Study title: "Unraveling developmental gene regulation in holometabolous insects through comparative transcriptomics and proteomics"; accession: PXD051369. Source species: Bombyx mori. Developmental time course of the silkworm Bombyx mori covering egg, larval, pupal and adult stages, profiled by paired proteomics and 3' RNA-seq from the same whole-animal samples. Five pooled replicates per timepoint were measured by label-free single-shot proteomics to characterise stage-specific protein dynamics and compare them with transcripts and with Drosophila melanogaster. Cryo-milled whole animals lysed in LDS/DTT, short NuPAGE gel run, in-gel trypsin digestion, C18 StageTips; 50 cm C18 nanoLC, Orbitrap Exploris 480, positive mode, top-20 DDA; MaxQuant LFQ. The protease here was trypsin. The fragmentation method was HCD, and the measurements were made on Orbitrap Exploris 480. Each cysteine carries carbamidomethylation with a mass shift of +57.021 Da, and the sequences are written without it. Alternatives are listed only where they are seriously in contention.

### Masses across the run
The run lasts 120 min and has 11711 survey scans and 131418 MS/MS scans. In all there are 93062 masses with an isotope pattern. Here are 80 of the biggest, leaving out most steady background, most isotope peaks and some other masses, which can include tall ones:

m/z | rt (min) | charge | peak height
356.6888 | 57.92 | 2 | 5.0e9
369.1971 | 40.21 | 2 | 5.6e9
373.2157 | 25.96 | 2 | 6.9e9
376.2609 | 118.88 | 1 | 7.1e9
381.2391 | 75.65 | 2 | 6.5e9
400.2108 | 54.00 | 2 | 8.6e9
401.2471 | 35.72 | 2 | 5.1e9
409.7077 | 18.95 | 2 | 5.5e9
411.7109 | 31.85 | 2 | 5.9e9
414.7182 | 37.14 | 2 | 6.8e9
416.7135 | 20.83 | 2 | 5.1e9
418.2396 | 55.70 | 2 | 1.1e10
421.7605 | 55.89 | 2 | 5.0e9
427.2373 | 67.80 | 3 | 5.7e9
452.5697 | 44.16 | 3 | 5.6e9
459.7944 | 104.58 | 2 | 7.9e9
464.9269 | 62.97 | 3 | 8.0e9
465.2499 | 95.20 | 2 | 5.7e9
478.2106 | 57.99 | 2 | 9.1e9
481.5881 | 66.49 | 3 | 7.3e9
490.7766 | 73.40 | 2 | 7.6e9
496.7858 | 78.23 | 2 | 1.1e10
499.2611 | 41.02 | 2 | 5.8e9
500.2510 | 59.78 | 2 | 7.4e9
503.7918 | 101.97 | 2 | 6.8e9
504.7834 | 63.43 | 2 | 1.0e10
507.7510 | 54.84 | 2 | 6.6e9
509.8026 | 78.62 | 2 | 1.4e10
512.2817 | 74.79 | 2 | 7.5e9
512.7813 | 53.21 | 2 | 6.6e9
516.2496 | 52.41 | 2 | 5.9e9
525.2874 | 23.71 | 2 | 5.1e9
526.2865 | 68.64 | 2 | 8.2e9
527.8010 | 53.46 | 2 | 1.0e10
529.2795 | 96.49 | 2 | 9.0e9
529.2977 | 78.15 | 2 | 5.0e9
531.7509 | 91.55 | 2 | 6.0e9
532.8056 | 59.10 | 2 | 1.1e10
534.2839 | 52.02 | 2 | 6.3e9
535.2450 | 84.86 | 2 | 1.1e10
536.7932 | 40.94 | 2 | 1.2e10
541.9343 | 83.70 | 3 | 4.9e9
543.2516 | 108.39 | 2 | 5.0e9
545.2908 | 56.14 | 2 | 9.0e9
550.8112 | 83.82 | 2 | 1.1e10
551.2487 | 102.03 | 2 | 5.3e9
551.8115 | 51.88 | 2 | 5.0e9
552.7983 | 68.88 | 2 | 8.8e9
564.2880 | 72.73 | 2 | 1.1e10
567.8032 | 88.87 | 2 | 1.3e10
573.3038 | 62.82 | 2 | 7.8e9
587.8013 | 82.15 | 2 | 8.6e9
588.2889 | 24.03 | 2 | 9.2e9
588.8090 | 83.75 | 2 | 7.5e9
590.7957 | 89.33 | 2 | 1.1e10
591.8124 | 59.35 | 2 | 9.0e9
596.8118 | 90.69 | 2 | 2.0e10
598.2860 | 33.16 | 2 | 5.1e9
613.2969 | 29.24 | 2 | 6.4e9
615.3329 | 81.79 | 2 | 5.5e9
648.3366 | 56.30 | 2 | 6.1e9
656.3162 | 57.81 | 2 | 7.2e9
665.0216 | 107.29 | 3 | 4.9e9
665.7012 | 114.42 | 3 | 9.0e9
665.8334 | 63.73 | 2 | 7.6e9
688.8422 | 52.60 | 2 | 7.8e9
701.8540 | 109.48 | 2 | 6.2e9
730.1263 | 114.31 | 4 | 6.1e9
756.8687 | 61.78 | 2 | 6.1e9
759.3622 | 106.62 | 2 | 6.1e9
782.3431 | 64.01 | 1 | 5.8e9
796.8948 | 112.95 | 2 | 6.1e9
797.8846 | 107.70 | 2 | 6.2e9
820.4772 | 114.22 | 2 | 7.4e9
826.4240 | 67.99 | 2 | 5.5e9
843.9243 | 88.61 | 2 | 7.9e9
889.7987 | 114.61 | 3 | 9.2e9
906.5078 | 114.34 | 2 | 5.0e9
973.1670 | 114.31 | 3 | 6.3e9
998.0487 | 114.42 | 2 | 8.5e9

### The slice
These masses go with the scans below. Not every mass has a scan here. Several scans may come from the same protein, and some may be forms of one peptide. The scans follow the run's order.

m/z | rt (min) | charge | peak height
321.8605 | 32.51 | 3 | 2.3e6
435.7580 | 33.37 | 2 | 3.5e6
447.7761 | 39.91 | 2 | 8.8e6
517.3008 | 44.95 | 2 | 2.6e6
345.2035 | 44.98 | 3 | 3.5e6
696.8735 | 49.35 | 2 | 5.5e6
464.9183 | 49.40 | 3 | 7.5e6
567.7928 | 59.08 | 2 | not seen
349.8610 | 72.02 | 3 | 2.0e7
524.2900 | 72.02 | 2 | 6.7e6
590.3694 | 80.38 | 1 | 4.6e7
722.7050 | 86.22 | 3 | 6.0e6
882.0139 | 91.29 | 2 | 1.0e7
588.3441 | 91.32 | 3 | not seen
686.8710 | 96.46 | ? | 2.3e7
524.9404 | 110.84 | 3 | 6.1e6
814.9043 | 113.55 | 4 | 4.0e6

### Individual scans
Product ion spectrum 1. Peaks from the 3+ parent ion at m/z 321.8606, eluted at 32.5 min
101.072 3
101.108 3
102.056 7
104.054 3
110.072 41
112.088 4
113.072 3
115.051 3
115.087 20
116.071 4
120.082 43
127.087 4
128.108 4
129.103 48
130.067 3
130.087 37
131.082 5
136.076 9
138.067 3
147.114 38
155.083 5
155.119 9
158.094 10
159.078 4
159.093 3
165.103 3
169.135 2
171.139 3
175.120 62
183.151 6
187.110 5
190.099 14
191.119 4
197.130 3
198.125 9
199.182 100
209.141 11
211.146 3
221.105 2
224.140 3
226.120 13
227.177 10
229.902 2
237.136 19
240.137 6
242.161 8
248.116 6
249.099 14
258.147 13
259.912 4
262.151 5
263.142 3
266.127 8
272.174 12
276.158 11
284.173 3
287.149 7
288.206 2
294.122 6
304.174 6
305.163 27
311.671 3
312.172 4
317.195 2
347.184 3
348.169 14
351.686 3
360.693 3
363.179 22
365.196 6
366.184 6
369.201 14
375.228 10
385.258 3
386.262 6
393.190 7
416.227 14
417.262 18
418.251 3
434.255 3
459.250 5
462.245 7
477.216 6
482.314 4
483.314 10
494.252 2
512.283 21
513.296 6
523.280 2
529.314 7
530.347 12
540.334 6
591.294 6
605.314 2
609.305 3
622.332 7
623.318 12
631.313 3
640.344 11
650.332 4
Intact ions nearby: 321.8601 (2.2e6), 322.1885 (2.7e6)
Annotation: y1 at 147.11 | y2 at 276.16 | y3 at 375.23 | y4 at 512.28 | y5 at 640.34 | y6^2+ at 369.20 | b2 at 227.18 | y1-H2O at 129.10 | y1-NH3 at 130.09 | y2-H2O at 258.15 | y2-NH3^2+ at 130.07 | y5-H2O at 622.33 | y5-NH3 at 623.32 | y5-H2O^2+ at 311.67 | y6-NH3^2+ at 360.69 | a2 at 199.18 | internal-PQH at 363.18 | internal-QHV at 365.20 | internal-PQHV at 462.25 | internal-PQHVE at 591.29 | Q immonium at 101.07 | K immonium at 101.11 | E immonium at 102.06 | H immonium at 110.07
Peptide call: LIPQHVEK
ID confidence: 0.99

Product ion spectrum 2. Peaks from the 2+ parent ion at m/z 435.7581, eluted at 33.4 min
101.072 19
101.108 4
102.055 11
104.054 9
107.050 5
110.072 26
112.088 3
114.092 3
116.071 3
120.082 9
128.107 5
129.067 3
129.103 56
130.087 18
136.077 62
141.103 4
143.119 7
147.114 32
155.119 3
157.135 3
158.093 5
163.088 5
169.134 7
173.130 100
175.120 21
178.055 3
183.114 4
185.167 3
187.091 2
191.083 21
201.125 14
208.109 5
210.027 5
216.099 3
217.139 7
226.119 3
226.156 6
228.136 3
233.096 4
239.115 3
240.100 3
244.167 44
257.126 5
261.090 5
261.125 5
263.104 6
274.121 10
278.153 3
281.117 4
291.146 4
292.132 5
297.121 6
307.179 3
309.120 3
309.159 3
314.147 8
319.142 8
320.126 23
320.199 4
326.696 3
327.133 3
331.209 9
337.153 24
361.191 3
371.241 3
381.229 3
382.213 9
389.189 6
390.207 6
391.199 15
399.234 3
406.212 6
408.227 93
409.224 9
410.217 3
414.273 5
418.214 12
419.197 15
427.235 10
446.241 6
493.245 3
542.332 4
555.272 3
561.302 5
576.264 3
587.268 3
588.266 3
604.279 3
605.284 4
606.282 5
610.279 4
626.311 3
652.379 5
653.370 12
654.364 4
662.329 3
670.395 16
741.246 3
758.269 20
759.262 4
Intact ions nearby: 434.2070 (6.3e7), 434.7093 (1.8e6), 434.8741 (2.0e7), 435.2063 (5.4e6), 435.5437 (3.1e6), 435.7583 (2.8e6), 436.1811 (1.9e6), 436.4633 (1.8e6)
Annotation: y1 at 147.11 | y2 at 244.17 | y4 at 414.27 | y5 at 542.33 | y6 at 670.40 | b2 at 201.13 | y1-H2O at 129.10 | y1-NH3 at 130.09 | y2-H2O at 226.16 | y6-NH3 at 653.37 | b2-H2O at 183.11 | a2 at 173.13 | internal-QQG at 314.15 | internal-QQGI at 427.24 | Q immonium at 101.07 | K immonium at 101.11
Peptide call: TVQQGIPK
ID confidence: 0.99

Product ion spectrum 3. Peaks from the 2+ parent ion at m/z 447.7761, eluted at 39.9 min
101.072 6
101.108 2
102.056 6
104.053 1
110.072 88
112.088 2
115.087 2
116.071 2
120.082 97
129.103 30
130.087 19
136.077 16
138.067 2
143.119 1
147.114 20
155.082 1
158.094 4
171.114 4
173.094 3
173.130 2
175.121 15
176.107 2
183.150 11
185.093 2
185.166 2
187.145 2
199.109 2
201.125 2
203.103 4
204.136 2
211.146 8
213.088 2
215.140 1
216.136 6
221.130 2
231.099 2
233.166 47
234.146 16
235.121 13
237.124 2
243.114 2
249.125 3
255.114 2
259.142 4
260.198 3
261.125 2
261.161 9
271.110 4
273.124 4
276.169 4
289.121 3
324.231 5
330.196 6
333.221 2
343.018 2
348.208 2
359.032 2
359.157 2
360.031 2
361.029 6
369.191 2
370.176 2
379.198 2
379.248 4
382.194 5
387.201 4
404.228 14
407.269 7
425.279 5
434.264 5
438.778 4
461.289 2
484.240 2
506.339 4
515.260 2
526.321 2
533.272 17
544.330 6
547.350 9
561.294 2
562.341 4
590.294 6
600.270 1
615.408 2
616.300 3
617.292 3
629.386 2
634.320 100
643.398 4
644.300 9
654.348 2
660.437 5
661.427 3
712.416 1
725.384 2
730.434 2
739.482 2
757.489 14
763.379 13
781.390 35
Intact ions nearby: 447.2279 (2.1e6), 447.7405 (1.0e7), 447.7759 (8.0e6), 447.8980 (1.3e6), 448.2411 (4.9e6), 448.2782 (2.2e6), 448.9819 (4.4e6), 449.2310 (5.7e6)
Annotation: y1 at 147.11 | y2 at 234.15 | y3 at 333.22 | y4 at 434.26 | y5 at 547.35 | y6 at 660.44 | y7 at 757.49 | y7^2+ at 379.25 | b2 at 235.12 | b3 at 348.21 | b4 at 461.29 | b5 at 562.34 | y1-H2O at 129.10 | y1-NH3 at 130.09 | y2-H2O at 216.14 | y7-H2O at 739.48 | b3-H2O at 330.20 | b5-H2O at 544.33 | b6-H2O at 643.40 | b7-H2O at 730.43 | precursor-H2O^2+ at 438.78 | internal-PIL at 324.23 | internal-PILT at 425.28 | K immonium at 101.11 | H immonium at 110.07
Peptide call: HPILTVSK
ID confidence: 0.99

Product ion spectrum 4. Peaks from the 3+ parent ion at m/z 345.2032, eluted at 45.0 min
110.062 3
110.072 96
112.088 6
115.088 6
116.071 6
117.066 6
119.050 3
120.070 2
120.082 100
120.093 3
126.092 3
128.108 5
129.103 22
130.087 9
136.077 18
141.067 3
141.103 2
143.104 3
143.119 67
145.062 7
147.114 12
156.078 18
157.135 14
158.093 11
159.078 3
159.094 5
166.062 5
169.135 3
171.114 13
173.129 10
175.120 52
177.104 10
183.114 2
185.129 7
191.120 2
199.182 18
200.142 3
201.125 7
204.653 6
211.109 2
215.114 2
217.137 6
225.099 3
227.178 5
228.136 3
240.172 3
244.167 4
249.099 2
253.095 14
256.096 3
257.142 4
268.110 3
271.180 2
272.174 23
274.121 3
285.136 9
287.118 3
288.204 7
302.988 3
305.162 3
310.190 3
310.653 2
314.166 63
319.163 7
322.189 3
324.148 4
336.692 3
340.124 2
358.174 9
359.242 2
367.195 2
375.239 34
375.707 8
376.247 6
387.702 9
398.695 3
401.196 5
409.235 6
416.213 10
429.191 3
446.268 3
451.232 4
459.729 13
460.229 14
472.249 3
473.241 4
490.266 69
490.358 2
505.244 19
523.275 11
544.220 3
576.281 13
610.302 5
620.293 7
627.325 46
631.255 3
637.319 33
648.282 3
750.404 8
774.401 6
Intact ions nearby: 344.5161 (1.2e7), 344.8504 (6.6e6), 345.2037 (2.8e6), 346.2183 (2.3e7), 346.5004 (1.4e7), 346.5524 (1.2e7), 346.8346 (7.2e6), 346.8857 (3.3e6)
Annotation: y1 at 175.12 | y2 at 272.17 | y3 at 409.24 | y4 at 523.28 | y5 at 637.32 | y5^2+ at 319.16 | y6 at 750.40 | y6^2+ at 375.71 | b2 at 171.11 | y1-NH3 at 158.09 | y5-NH3 at 620.29 | y5-NH3^2+ at 310.65 | y6-NH3^2+ at 367.20 | a2 at 143.12 | H immonium at 110.07 | R-NH3 immonium at 112.09
Peptide call: GLLLNNHPR
ID confidence: 0.99

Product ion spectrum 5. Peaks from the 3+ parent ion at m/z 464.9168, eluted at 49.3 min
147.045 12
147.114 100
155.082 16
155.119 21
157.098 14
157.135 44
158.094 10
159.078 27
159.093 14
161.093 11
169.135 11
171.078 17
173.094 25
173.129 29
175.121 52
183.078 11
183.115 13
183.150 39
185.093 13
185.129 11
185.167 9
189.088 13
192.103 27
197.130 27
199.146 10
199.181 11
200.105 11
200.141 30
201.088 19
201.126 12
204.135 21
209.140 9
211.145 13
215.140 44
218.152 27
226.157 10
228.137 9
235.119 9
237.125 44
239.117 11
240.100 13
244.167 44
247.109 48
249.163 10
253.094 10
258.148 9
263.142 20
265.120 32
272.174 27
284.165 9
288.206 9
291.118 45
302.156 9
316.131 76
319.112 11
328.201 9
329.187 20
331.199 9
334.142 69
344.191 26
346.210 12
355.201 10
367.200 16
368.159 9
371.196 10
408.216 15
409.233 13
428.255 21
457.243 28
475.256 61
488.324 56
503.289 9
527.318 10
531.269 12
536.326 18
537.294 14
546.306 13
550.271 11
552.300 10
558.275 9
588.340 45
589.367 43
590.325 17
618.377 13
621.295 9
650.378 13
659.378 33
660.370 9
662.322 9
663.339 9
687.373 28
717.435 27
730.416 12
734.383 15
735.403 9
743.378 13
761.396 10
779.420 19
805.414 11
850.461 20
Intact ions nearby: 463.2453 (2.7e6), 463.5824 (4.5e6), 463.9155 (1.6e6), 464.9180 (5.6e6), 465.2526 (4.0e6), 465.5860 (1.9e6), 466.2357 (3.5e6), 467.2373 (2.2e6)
Annotation: y1 at 147.11 | y2 at 218.15 | y3 at 346.21 | y4 at 475.26 | y5 at 588.34 | y6 at 659.38 | y7 at 730.42 | b5 at 663.34 | b6 at 734.38 | b7 at 805.41 | y2-H2O at 200.14 | y2-NH3 at 201.13 | y3-H2O at 328.20 | y3-NH3 at 329.19 | y4-H2O at 457.24
Peptide call: IKEYEAAIEQAK
ID confidence: 0.90

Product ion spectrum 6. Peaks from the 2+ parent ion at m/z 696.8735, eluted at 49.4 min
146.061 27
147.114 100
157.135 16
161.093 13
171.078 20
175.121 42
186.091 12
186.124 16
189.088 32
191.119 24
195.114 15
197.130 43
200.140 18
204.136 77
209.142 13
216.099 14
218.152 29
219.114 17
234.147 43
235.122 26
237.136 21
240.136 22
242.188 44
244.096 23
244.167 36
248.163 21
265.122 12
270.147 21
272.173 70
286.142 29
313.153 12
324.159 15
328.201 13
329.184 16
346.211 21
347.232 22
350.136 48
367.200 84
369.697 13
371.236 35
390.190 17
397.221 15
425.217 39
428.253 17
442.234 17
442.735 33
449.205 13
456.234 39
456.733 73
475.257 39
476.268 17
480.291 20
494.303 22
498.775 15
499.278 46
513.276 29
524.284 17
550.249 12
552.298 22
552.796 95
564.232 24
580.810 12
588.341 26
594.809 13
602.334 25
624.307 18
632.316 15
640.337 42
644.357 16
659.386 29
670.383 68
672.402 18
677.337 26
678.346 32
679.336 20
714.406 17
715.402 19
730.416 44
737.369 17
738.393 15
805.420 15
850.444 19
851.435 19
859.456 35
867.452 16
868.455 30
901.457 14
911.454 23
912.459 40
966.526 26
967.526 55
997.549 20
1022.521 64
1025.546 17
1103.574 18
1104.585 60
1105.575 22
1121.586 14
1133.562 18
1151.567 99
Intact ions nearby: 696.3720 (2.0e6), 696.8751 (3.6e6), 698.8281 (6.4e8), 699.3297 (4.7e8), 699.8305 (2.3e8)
Same neutral mass as scan 5, in a different charge state and at about the same time. Shared peaks include that scan's b7, y1, y2, y3, y4, y5, y6 and y7.
Annotation: y1 at 147.11 | y2 at 218.15 | y3 at 346.21 | y4 at 475.26 | y5 at 588.34 | y6 at 659.39 | y7 at 730.42 | y8 at 859.46 | y9 at 1022.52 | y10 at 1151.57 | y11^2+ at 640.34 | b2 at 242.19 | b3 at 371.24 | b7 at 805.42 | b9^2+ at 524.28 | y2-H2O at 200.14 | y3-H2O at 328.20 | y3-NH3 at 329.18 | y10-H2O at 1133.56 | internal-AIEQ at 442.23
Peptide call: IKEYEAAIEQAK
ID confidence: 0.99

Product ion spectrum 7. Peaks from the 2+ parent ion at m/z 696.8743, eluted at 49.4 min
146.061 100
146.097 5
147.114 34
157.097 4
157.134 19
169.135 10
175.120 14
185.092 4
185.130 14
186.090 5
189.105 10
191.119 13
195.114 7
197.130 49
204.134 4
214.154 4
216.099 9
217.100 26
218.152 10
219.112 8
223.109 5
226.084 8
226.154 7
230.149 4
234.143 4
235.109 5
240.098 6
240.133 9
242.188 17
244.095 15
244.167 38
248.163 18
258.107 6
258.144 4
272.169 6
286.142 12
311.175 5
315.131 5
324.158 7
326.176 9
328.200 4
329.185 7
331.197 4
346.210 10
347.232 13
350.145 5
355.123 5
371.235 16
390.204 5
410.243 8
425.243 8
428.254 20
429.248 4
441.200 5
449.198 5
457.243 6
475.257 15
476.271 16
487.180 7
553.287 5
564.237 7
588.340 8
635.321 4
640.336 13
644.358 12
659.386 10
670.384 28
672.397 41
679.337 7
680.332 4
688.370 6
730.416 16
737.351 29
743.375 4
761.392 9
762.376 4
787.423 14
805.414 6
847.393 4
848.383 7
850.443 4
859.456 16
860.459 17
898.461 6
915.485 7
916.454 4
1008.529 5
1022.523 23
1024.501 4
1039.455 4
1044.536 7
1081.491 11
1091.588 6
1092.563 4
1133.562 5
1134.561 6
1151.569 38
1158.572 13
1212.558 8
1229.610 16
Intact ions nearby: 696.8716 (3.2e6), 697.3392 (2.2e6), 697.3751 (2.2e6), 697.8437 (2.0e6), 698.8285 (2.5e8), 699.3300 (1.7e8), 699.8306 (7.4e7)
The same precursor as scan 6 and at about the same time. Recurring here: scan 6's y3, y4, y5, y7, y8, y9, y10 and y11^2+.
Annotation: y1 at 147.11 | y2 at 218.15 | y3 at 346.21 | y4 at 475.26 | y5 at 588.34 | y7 at 730.42 | y8 at 859.46 | y9 at 1022.52 | y10 at 1151.57 | y11^2+ at 640.34 | b2 at 242.19 | b3 at 371.24 | b7 at 805.41 | y3-H2O at 328.20 | y3-NH3 at 329.19 | y4-H2O at 457.24 | y10-H2O at 1133.56 | b10-NH3 at 1158.57 | b11-NH3 at 1229.61 | precursor-NH3^2+ at 688.37 | y8 M+1 at 860.46 | y10-H2O M+1 at 1134.56
Peptide call: IKEYEAAIEQAK
ID confidence: 0.99

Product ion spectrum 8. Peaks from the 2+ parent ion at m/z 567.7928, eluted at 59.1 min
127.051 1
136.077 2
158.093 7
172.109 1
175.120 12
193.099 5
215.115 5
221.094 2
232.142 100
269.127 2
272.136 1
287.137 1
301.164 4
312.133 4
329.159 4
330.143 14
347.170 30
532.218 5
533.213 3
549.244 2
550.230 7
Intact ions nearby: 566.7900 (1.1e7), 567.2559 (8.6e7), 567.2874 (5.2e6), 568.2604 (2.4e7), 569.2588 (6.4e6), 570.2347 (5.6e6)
Annotation: none
Peptide call: no peptide assigned

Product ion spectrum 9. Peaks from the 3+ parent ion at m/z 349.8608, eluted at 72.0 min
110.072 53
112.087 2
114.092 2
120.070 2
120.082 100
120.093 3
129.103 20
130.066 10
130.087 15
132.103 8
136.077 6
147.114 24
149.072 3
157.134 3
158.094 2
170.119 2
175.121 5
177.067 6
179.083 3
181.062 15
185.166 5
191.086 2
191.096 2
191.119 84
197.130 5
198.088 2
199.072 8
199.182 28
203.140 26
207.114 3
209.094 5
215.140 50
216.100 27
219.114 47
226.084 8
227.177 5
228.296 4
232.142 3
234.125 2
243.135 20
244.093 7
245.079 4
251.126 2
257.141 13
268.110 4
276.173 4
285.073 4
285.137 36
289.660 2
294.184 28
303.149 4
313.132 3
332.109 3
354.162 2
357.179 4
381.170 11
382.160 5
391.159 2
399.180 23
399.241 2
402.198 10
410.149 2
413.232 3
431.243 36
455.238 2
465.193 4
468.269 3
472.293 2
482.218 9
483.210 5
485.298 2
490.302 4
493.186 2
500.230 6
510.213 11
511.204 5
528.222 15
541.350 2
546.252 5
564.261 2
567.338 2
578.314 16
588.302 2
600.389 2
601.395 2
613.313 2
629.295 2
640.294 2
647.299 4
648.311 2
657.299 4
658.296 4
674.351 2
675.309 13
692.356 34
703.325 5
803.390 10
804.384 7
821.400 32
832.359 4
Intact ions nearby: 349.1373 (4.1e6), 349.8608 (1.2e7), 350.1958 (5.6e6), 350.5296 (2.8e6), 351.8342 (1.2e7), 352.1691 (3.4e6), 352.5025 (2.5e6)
Annotation: y1 at 147.11 | y2 at 294.18 | y3 at 431.24 | y4 at 578.31 | y4^2+ at 289.66 | y5 at 692.36 | y6 at 821.40 | b2 at 227.18 | y1-H2O at 129.10 | y1-NH3 at 130.09 | y2-H2O at 276.17 | y3-H2O at 413.23 | y6-H2O at 803.39 | y6-H2O^2+ at 402.20 | a2 at 199.18 | internal-LEN at 357.18 | internal-NFH at 399.18 | internal-ENFH at 528.22 | internal-NFHF at 546.25 | H immonium at 110.07 | F immonium at 120.08
Peptide call: ILENFHFK
ID confidence: 0.99

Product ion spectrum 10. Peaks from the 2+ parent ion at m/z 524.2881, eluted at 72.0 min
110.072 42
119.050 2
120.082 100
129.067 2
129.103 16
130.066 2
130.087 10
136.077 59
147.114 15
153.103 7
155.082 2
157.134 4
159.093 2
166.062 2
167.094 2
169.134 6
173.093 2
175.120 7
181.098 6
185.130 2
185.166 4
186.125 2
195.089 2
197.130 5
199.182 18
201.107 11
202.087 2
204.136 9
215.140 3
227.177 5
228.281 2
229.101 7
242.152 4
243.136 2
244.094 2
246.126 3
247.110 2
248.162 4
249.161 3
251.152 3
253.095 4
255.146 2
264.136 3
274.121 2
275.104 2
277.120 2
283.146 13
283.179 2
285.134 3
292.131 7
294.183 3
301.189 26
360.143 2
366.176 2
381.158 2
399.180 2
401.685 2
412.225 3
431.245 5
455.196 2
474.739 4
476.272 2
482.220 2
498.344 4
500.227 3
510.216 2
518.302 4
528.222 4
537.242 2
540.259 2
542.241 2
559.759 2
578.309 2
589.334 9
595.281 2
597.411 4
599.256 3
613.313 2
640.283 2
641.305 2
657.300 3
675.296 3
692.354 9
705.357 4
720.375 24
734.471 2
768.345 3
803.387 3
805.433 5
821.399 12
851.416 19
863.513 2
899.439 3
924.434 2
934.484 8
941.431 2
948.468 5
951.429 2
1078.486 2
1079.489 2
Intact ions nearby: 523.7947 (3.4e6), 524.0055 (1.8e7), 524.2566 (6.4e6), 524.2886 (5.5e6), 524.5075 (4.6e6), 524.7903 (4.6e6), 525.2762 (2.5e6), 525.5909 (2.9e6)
The same neutral mass as scan 9, at another charge and at about the same time. The peaks in common include scan 9's b2, y1, y2, y3, y4, y5 and y6.
Annotation: y1 at 147.11 | y2 at 294.18 | y3 at 431.25 | y4 at 578.31 | y5 at 692.35 | y6 at 821.40 | y7 at 934.48 | b2 at 227.18 | y1-H2O at 129.10 | y1-NH3 at 130.09 | y6-H2O at 803.39 | a2 at 199.18 | internal-NFH at 399.18 | internal-ENFH at 528.22 | H immonium at 110.07 | F immonium at 120.08
Peptide call: ILENFHFK
ID confidence: 0.99

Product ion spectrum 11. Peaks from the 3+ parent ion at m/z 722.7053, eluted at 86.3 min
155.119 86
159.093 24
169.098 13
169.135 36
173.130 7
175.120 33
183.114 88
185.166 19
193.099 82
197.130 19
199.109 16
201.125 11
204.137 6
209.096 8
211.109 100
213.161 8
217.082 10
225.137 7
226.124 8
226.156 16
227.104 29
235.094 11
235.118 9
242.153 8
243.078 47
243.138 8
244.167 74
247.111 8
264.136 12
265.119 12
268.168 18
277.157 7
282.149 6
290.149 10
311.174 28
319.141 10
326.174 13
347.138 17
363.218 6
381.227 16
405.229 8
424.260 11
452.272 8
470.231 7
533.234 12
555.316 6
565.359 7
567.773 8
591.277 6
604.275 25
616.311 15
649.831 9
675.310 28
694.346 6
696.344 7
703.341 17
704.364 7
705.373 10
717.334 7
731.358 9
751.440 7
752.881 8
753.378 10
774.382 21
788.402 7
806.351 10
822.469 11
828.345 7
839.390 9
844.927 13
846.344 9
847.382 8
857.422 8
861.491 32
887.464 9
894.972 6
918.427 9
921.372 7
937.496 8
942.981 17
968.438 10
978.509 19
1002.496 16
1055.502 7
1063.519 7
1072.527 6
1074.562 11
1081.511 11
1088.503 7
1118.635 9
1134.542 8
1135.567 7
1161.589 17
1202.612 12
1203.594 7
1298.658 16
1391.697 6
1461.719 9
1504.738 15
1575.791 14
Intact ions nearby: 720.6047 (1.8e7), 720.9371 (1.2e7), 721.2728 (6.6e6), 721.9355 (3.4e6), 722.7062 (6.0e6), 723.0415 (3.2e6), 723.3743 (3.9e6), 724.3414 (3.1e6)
Annotation: y1 at 175.12 | y2 at 290.15 | b6 at 591.28 | b7 at 704.36 | b14 at 1575.79 | b14^2+ at 788.40
Peptide call: AVGEAYLSQHRLSYTLSDR
ID confidence: 0.25

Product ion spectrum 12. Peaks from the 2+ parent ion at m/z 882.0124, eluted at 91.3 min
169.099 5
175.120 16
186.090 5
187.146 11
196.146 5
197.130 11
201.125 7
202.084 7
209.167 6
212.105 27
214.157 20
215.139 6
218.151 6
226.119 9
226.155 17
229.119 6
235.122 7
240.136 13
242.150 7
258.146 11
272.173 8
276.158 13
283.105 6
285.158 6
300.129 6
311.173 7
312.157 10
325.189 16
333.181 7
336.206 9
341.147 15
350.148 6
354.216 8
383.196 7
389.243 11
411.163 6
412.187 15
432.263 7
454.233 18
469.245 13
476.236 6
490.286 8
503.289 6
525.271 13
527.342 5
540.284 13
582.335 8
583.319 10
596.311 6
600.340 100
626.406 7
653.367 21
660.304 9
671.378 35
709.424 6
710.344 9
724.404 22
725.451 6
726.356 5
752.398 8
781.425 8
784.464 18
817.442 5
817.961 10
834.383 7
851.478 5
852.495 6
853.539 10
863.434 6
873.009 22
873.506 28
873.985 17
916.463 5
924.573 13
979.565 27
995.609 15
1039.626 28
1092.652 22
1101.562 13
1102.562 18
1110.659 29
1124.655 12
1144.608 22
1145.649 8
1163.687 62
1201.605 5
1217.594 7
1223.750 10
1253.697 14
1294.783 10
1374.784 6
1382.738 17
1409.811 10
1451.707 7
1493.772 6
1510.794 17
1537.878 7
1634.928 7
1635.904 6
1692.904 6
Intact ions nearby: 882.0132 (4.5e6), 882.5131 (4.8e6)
Annotation: y2 at 276.16 | y3 at 389.24 | y4 at 503.29 | y5 at 600.34 | y6 at 671.38 | y7 at 784.46 | y10 at 1039.63 | y11 at 1110.66 | y12 at 1223.75 | y13 at 1294.78 | y14 at 1409.81 | y15 at 1537.88 | y16 at 1634.93 | y16^2+ at 817.96 | b2 at 226.16 | b3 at 354.22 | b4 at 469.25 | b5 at 540.28 | b6 at 653.37 | b7 at 724.40 | b8 at 781.43 | b10 at 979.57 | b10^2+ at 490.29 | b11 at 1092.65 | b12 at 1163.69 | b14 at 1374.78 | y2-H2O at 258.15 | y5-H2O at 582.34 | y5-NH3 at 583.32 | b3-H2O at 336.21 | precursor-H2O^2+ at 873.01 | precursor-NH3^2+ at 873.51 | internal-AP at 169.10 | internal-PN at 212.11 | internal-PQ at 226.12 | internal-LAG at 242.15 | internal-PNL at 325.19 | internal-PQD at 341.15 | internal-PQDA at 412.19 | internal-PNLE at 454.23 | internal-PQDAL at 525.27 | internal-PQDALA at 596.31
Peptide call: KPQDALAGVVLAPNLEK
ID confidence: 0.99

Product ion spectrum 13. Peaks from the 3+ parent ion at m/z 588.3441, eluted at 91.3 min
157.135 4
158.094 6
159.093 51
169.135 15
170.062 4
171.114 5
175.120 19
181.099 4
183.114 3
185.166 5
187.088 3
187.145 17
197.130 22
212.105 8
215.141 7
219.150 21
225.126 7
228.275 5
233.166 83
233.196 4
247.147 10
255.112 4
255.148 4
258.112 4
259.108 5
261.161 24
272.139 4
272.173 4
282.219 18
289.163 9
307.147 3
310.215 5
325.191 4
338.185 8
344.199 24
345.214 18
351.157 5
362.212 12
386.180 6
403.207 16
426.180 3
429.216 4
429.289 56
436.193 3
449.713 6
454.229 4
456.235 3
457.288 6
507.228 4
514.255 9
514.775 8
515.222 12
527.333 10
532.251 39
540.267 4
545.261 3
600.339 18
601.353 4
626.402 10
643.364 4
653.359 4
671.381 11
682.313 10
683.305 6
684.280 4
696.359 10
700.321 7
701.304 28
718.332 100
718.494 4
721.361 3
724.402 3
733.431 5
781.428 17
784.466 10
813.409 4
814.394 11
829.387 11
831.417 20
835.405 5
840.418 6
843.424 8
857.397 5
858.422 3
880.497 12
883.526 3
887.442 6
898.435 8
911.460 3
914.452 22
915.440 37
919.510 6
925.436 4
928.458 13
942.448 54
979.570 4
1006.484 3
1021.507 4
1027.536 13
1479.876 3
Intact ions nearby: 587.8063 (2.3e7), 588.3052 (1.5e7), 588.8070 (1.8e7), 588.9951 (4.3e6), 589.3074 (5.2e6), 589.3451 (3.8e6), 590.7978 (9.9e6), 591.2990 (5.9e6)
The same neutral mass as scan 12, in a different charge state and at about the same time. Shared peaks include that scan's b6, b7, b8, b10, y5, y6 and y7.
Annotation: y5 at 600.34 | y6 at 671.38 | y7 at 784.47 | y8 at 883.53 | b6 at 653.36 | b7 at 724.40 | b8 at 781.43 | b9 at 880.50 | b10 at 979.57
Peptide call: KPQDALAGVVLAPNLEK
ID confidence: 0.90

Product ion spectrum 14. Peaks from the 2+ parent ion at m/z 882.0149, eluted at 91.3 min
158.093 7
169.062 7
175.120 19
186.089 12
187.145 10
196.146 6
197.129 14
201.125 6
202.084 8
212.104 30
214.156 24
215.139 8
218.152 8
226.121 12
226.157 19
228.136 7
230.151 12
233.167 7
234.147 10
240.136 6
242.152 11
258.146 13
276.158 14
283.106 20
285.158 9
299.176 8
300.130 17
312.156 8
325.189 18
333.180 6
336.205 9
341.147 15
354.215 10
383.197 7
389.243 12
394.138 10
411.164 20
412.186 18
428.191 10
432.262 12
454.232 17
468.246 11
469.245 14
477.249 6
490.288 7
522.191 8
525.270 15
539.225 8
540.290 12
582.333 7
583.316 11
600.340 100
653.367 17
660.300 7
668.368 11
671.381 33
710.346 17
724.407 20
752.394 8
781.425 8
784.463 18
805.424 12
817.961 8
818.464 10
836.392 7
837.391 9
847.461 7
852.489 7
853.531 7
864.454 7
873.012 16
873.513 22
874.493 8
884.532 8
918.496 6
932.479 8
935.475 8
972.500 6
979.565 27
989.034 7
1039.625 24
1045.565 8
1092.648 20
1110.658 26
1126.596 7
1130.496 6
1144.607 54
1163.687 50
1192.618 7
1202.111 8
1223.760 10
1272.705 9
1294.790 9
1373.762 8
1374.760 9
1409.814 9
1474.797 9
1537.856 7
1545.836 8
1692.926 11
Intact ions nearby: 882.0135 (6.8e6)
The same neutral mass as scan 13, in a different charge state and at about the same time. The peaks in common include that scan's b6, b7, b8, b10, y5, y6 and y7.
Annotation: y2 at 276.16 | y3 at 389.24 | y5 at 600.34 | y6 at 671.38 | y7 at 784.46 | y10 at 1039.63 | y11 at 1110.66 | y12 at 1223.76 | y13 at 1294.79 | y14 at 1409.81 | y15 at 1537.86 | y16^2+ at 817.96 | b2 at 226.16 | b3 at 354.22 | b4 at 469.25 | b5 at 540.29 | b6 at 653.37 | b7 at 724.41 | b8 at 781.43 | b10 at 979.57 | b10^2+ at 490.29 | b11 at 1092.65 | b12 at 1163.69 | y2-H2O at 258.15 | y5-H2O at 582.33 | y5-NH3 at 583.32 | b3-H2O at 336.21 | precursor-H2O^2+ at 873.01 | precursor-NH3^2+ at 873.51 | internal-AGV at 228.14 | internal-LAG at 242.15 | internal-PNL at 325.19 | internal-PQD at 341.15 | internal-PQDA at 412.19 | internal-PNLE at 454.23 | internal-PQDAL at 525.27 | y16^2+ M+1 at 818.46
Peptide call: KPQDALAGVVLAPNLEK
ID confidence: 0.99

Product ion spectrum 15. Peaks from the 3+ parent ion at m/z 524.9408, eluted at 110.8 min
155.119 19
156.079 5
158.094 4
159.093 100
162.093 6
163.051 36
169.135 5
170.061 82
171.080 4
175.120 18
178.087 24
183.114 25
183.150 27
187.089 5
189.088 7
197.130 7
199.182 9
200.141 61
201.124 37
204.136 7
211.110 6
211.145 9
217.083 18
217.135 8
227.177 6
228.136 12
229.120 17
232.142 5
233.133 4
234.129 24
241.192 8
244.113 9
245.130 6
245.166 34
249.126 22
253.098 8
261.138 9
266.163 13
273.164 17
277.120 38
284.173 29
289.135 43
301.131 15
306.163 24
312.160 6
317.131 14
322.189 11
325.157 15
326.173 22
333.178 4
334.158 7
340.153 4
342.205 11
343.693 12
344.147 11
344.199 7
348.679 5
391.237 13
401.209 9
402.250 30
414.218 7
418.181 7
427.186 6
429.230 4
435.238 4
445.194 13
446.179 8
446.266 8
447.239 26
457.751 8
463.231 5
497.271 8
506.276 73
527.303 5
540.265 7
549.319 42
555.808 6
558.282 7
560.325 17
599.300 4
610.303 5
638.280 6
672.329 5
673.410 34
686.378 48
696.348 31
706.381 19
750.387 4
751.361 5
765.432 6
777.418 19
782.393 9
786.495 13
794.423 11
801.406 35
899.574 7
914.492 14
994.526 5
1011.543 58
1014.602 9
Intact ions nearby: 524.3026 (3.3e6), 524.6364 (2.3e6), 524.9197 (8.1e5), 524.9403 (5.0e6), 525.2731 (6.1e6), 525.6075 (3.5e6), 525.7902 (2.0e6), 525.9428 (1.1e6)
Annotation: y1 at 175.12 | y2 at 232.14 | y4 at 402.25 | y5 at 549.32 | y6 at 686.38 | y6^2+ at 343.69 | y7 at 801.41 | y7^2+ at 401.21 | y8 at 914.49 | y8^2+ at 457.75 | y9 at 1011.54 | y9^2+ at 506.28 | y10^2+ at 555.81 | b2 at 334.16 | y1-NH3 at 158.09 | y9-NH3 at 994.53 | y9-H2O^2+ at 497.27 | b3-H2O at 445.19 | a2 at 306.16 | internal-EVP at 326.17 | internal-PLDH at 463.23 | internal-PLDHF at 610.30 | W immonium at 159.09
Peptide call: WFEVPLDHFGLGR
ID confidence: 0.99
Likely co-fragmented peptide: NLTDLDLILIYHK [z=3] - b2 at 228.14 | y2 at 284.17 | y3 at 447.24 | y4 at 560.33 | b6 at 672.33 | y5 at 673.41 | y6 at 786.50 | y7 at 899.57 | y8 at 1014.60

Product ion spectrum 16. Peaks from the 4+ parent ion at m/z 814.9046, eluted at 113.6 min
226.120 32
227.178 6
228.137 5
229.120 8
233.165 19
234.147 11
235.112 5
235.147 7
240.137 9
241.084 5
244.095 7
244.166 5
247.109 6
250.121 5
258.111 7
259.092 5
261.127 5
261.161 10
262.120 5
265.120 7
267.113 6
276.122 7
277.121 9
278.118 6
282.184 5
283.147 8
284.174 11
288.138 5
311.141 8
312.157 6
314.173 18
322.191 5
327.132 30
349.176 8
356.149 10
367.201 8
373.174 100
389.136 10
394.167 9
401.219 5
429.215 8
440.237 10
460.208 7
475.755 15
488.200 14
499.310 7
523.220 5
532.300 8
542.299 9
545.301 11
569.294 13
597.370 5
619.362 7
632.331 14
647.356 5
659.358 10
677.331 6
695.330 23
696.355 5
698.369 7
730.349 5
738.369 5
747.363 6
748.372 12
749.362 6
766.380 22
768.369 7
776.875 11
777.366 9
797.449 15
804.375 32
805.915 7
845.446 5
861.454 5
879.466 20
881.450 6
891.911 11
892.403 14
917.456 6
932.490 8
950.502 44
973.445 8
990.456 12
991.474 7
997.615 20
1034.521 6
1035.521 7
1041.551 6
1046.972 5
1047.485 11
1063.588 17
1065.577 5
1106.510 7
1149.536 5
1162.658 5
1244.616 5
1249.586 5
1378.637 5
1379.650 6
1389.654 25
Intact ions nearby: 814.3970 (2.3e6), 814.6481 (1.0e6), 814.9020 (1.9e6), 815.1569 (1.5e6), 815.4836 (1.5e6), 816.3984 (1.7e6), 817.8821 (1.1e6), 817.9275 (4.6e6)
Annotation: y2 at 284.17 | y8 at 1034.52 | y11 at 1389.65 | y14^2+ at 891.91 | y15^2+ at 973.45 | y16^2+ at 1046.97 | b2 at 267.11 | b7 at 766.38 | b8 at 879.47 | b8^2+ at 440.24 | b9 at 950.50 | b9^2+ at 475.76 | b10 at 1063.59 | b10^2+ at 532.30 | b11 at 1162.66 | b6-H2O at 677.33 | b7-H2O at 748.37 | b8-H2O at 861.45 | b9-H2O at 932.49 | internal-PEE at 356.15 | internal-YTE at 394.17 | y8 M+1 at 1035.52
Peptide call: EHLDLSALALVFYTEYPEEHEQNEIHK with an M+2 precursor
ID confidence: 0.90

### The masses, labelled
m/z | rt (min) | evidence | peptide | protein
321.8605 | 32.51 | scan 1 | LIPQHVEK | 2-hydroxyacyl-CoA lyase (Q2F5Z5)
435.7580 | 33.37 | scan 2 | TVQQGIPK | 2-hydroxyacyl-CoA lyase (Q2F5Z5)
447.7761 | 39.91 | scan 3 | HPILTVSK | AAA+ ATPase domain-containing protein (A0A8R2QVU5)
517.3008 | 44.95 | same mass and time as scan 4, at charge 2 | GLLLNNHPR | 2-hydroxyacyl-CoA lyase (Q2F5Z5)
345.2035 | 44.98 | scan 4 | GLLLNNHPR | 2-hydroxyacyl-CoA lyase (Q2F5Z5)
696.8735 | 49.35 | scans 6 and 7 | IKEYEAAIEQAK | AAA+ ATPase domain-containing protein (A0A8R2QVU5)
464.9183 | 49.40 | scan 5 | IKEYEAAIEQAK | AAA+ ATPase domain-containing protein (A0A8R2QVU5)
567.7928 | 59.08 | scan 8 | not assigned | -
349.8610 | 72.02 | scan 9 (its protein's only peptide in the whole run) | ILENFHFK | Proteasome assembly chaperone 1 (A0A8R2AQB5) (rests on one peptide)
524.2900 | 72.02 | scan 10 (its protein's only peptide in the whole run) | ILENFHFK | Proteasome assembly chaperone 1 (A0A8R2AQB5) (rests on one peptide)
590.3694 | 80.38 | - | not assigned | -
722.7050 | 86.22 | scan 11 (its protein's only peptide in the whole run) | AVGEAYLSQHRLSYTLSDR (only a guess) | Tetratricopeptide repeat protein 25 (A0A8R2ANT8), if the peptide is right (rests on one peptide)
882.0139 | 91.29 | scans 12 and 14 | KPQDALAGVVLAPNLEK | AAA+ ATPase domain-containing protein (A0A8R2QVU5)
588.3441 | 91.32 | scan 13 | KPQDALAGVVLAPNLEK | AAA+ ATPase domain-containing protein (A0A8R2QVU5)
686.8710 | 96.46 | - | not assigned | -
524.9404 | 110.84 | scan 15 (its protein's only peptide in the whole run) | WFEVPLDHFGLGR | Lysosomal Pro-X carboxypeptidase (A0A8R2AID8) (rests on one peptide)
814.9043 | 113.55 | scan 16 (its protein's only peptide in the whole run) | EHLDLSALALVFYTEYPEEHEQNEIHK with an M+2 precursor | Proteasome assembly chaperone 1 (A0A8R2AQB5) (rests on one peptide)

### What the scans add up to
- Scans 1, 2 and 4: 3 peptides of 2-hydroxyacyl-CoA lyase (692884, Q2F5Z5). These scans cover residues 159-166, 398-405 and 422-430 of its 593 residues.
- Scans 3, 5, 6, 7, 12, 13 and 14: 3 peptides of AAA+ ATPase domain-containing protein (A0A8R2QVU5). These scans cover residues 90-101, 296-303 and 310-326 of its 631 residues.
- Scans 9, 10 and 16: 2 peptides of Proteasome assembly chaperone 1 (A0A8R2AQB5). These scans cover residues 177-211 of its 226 residues.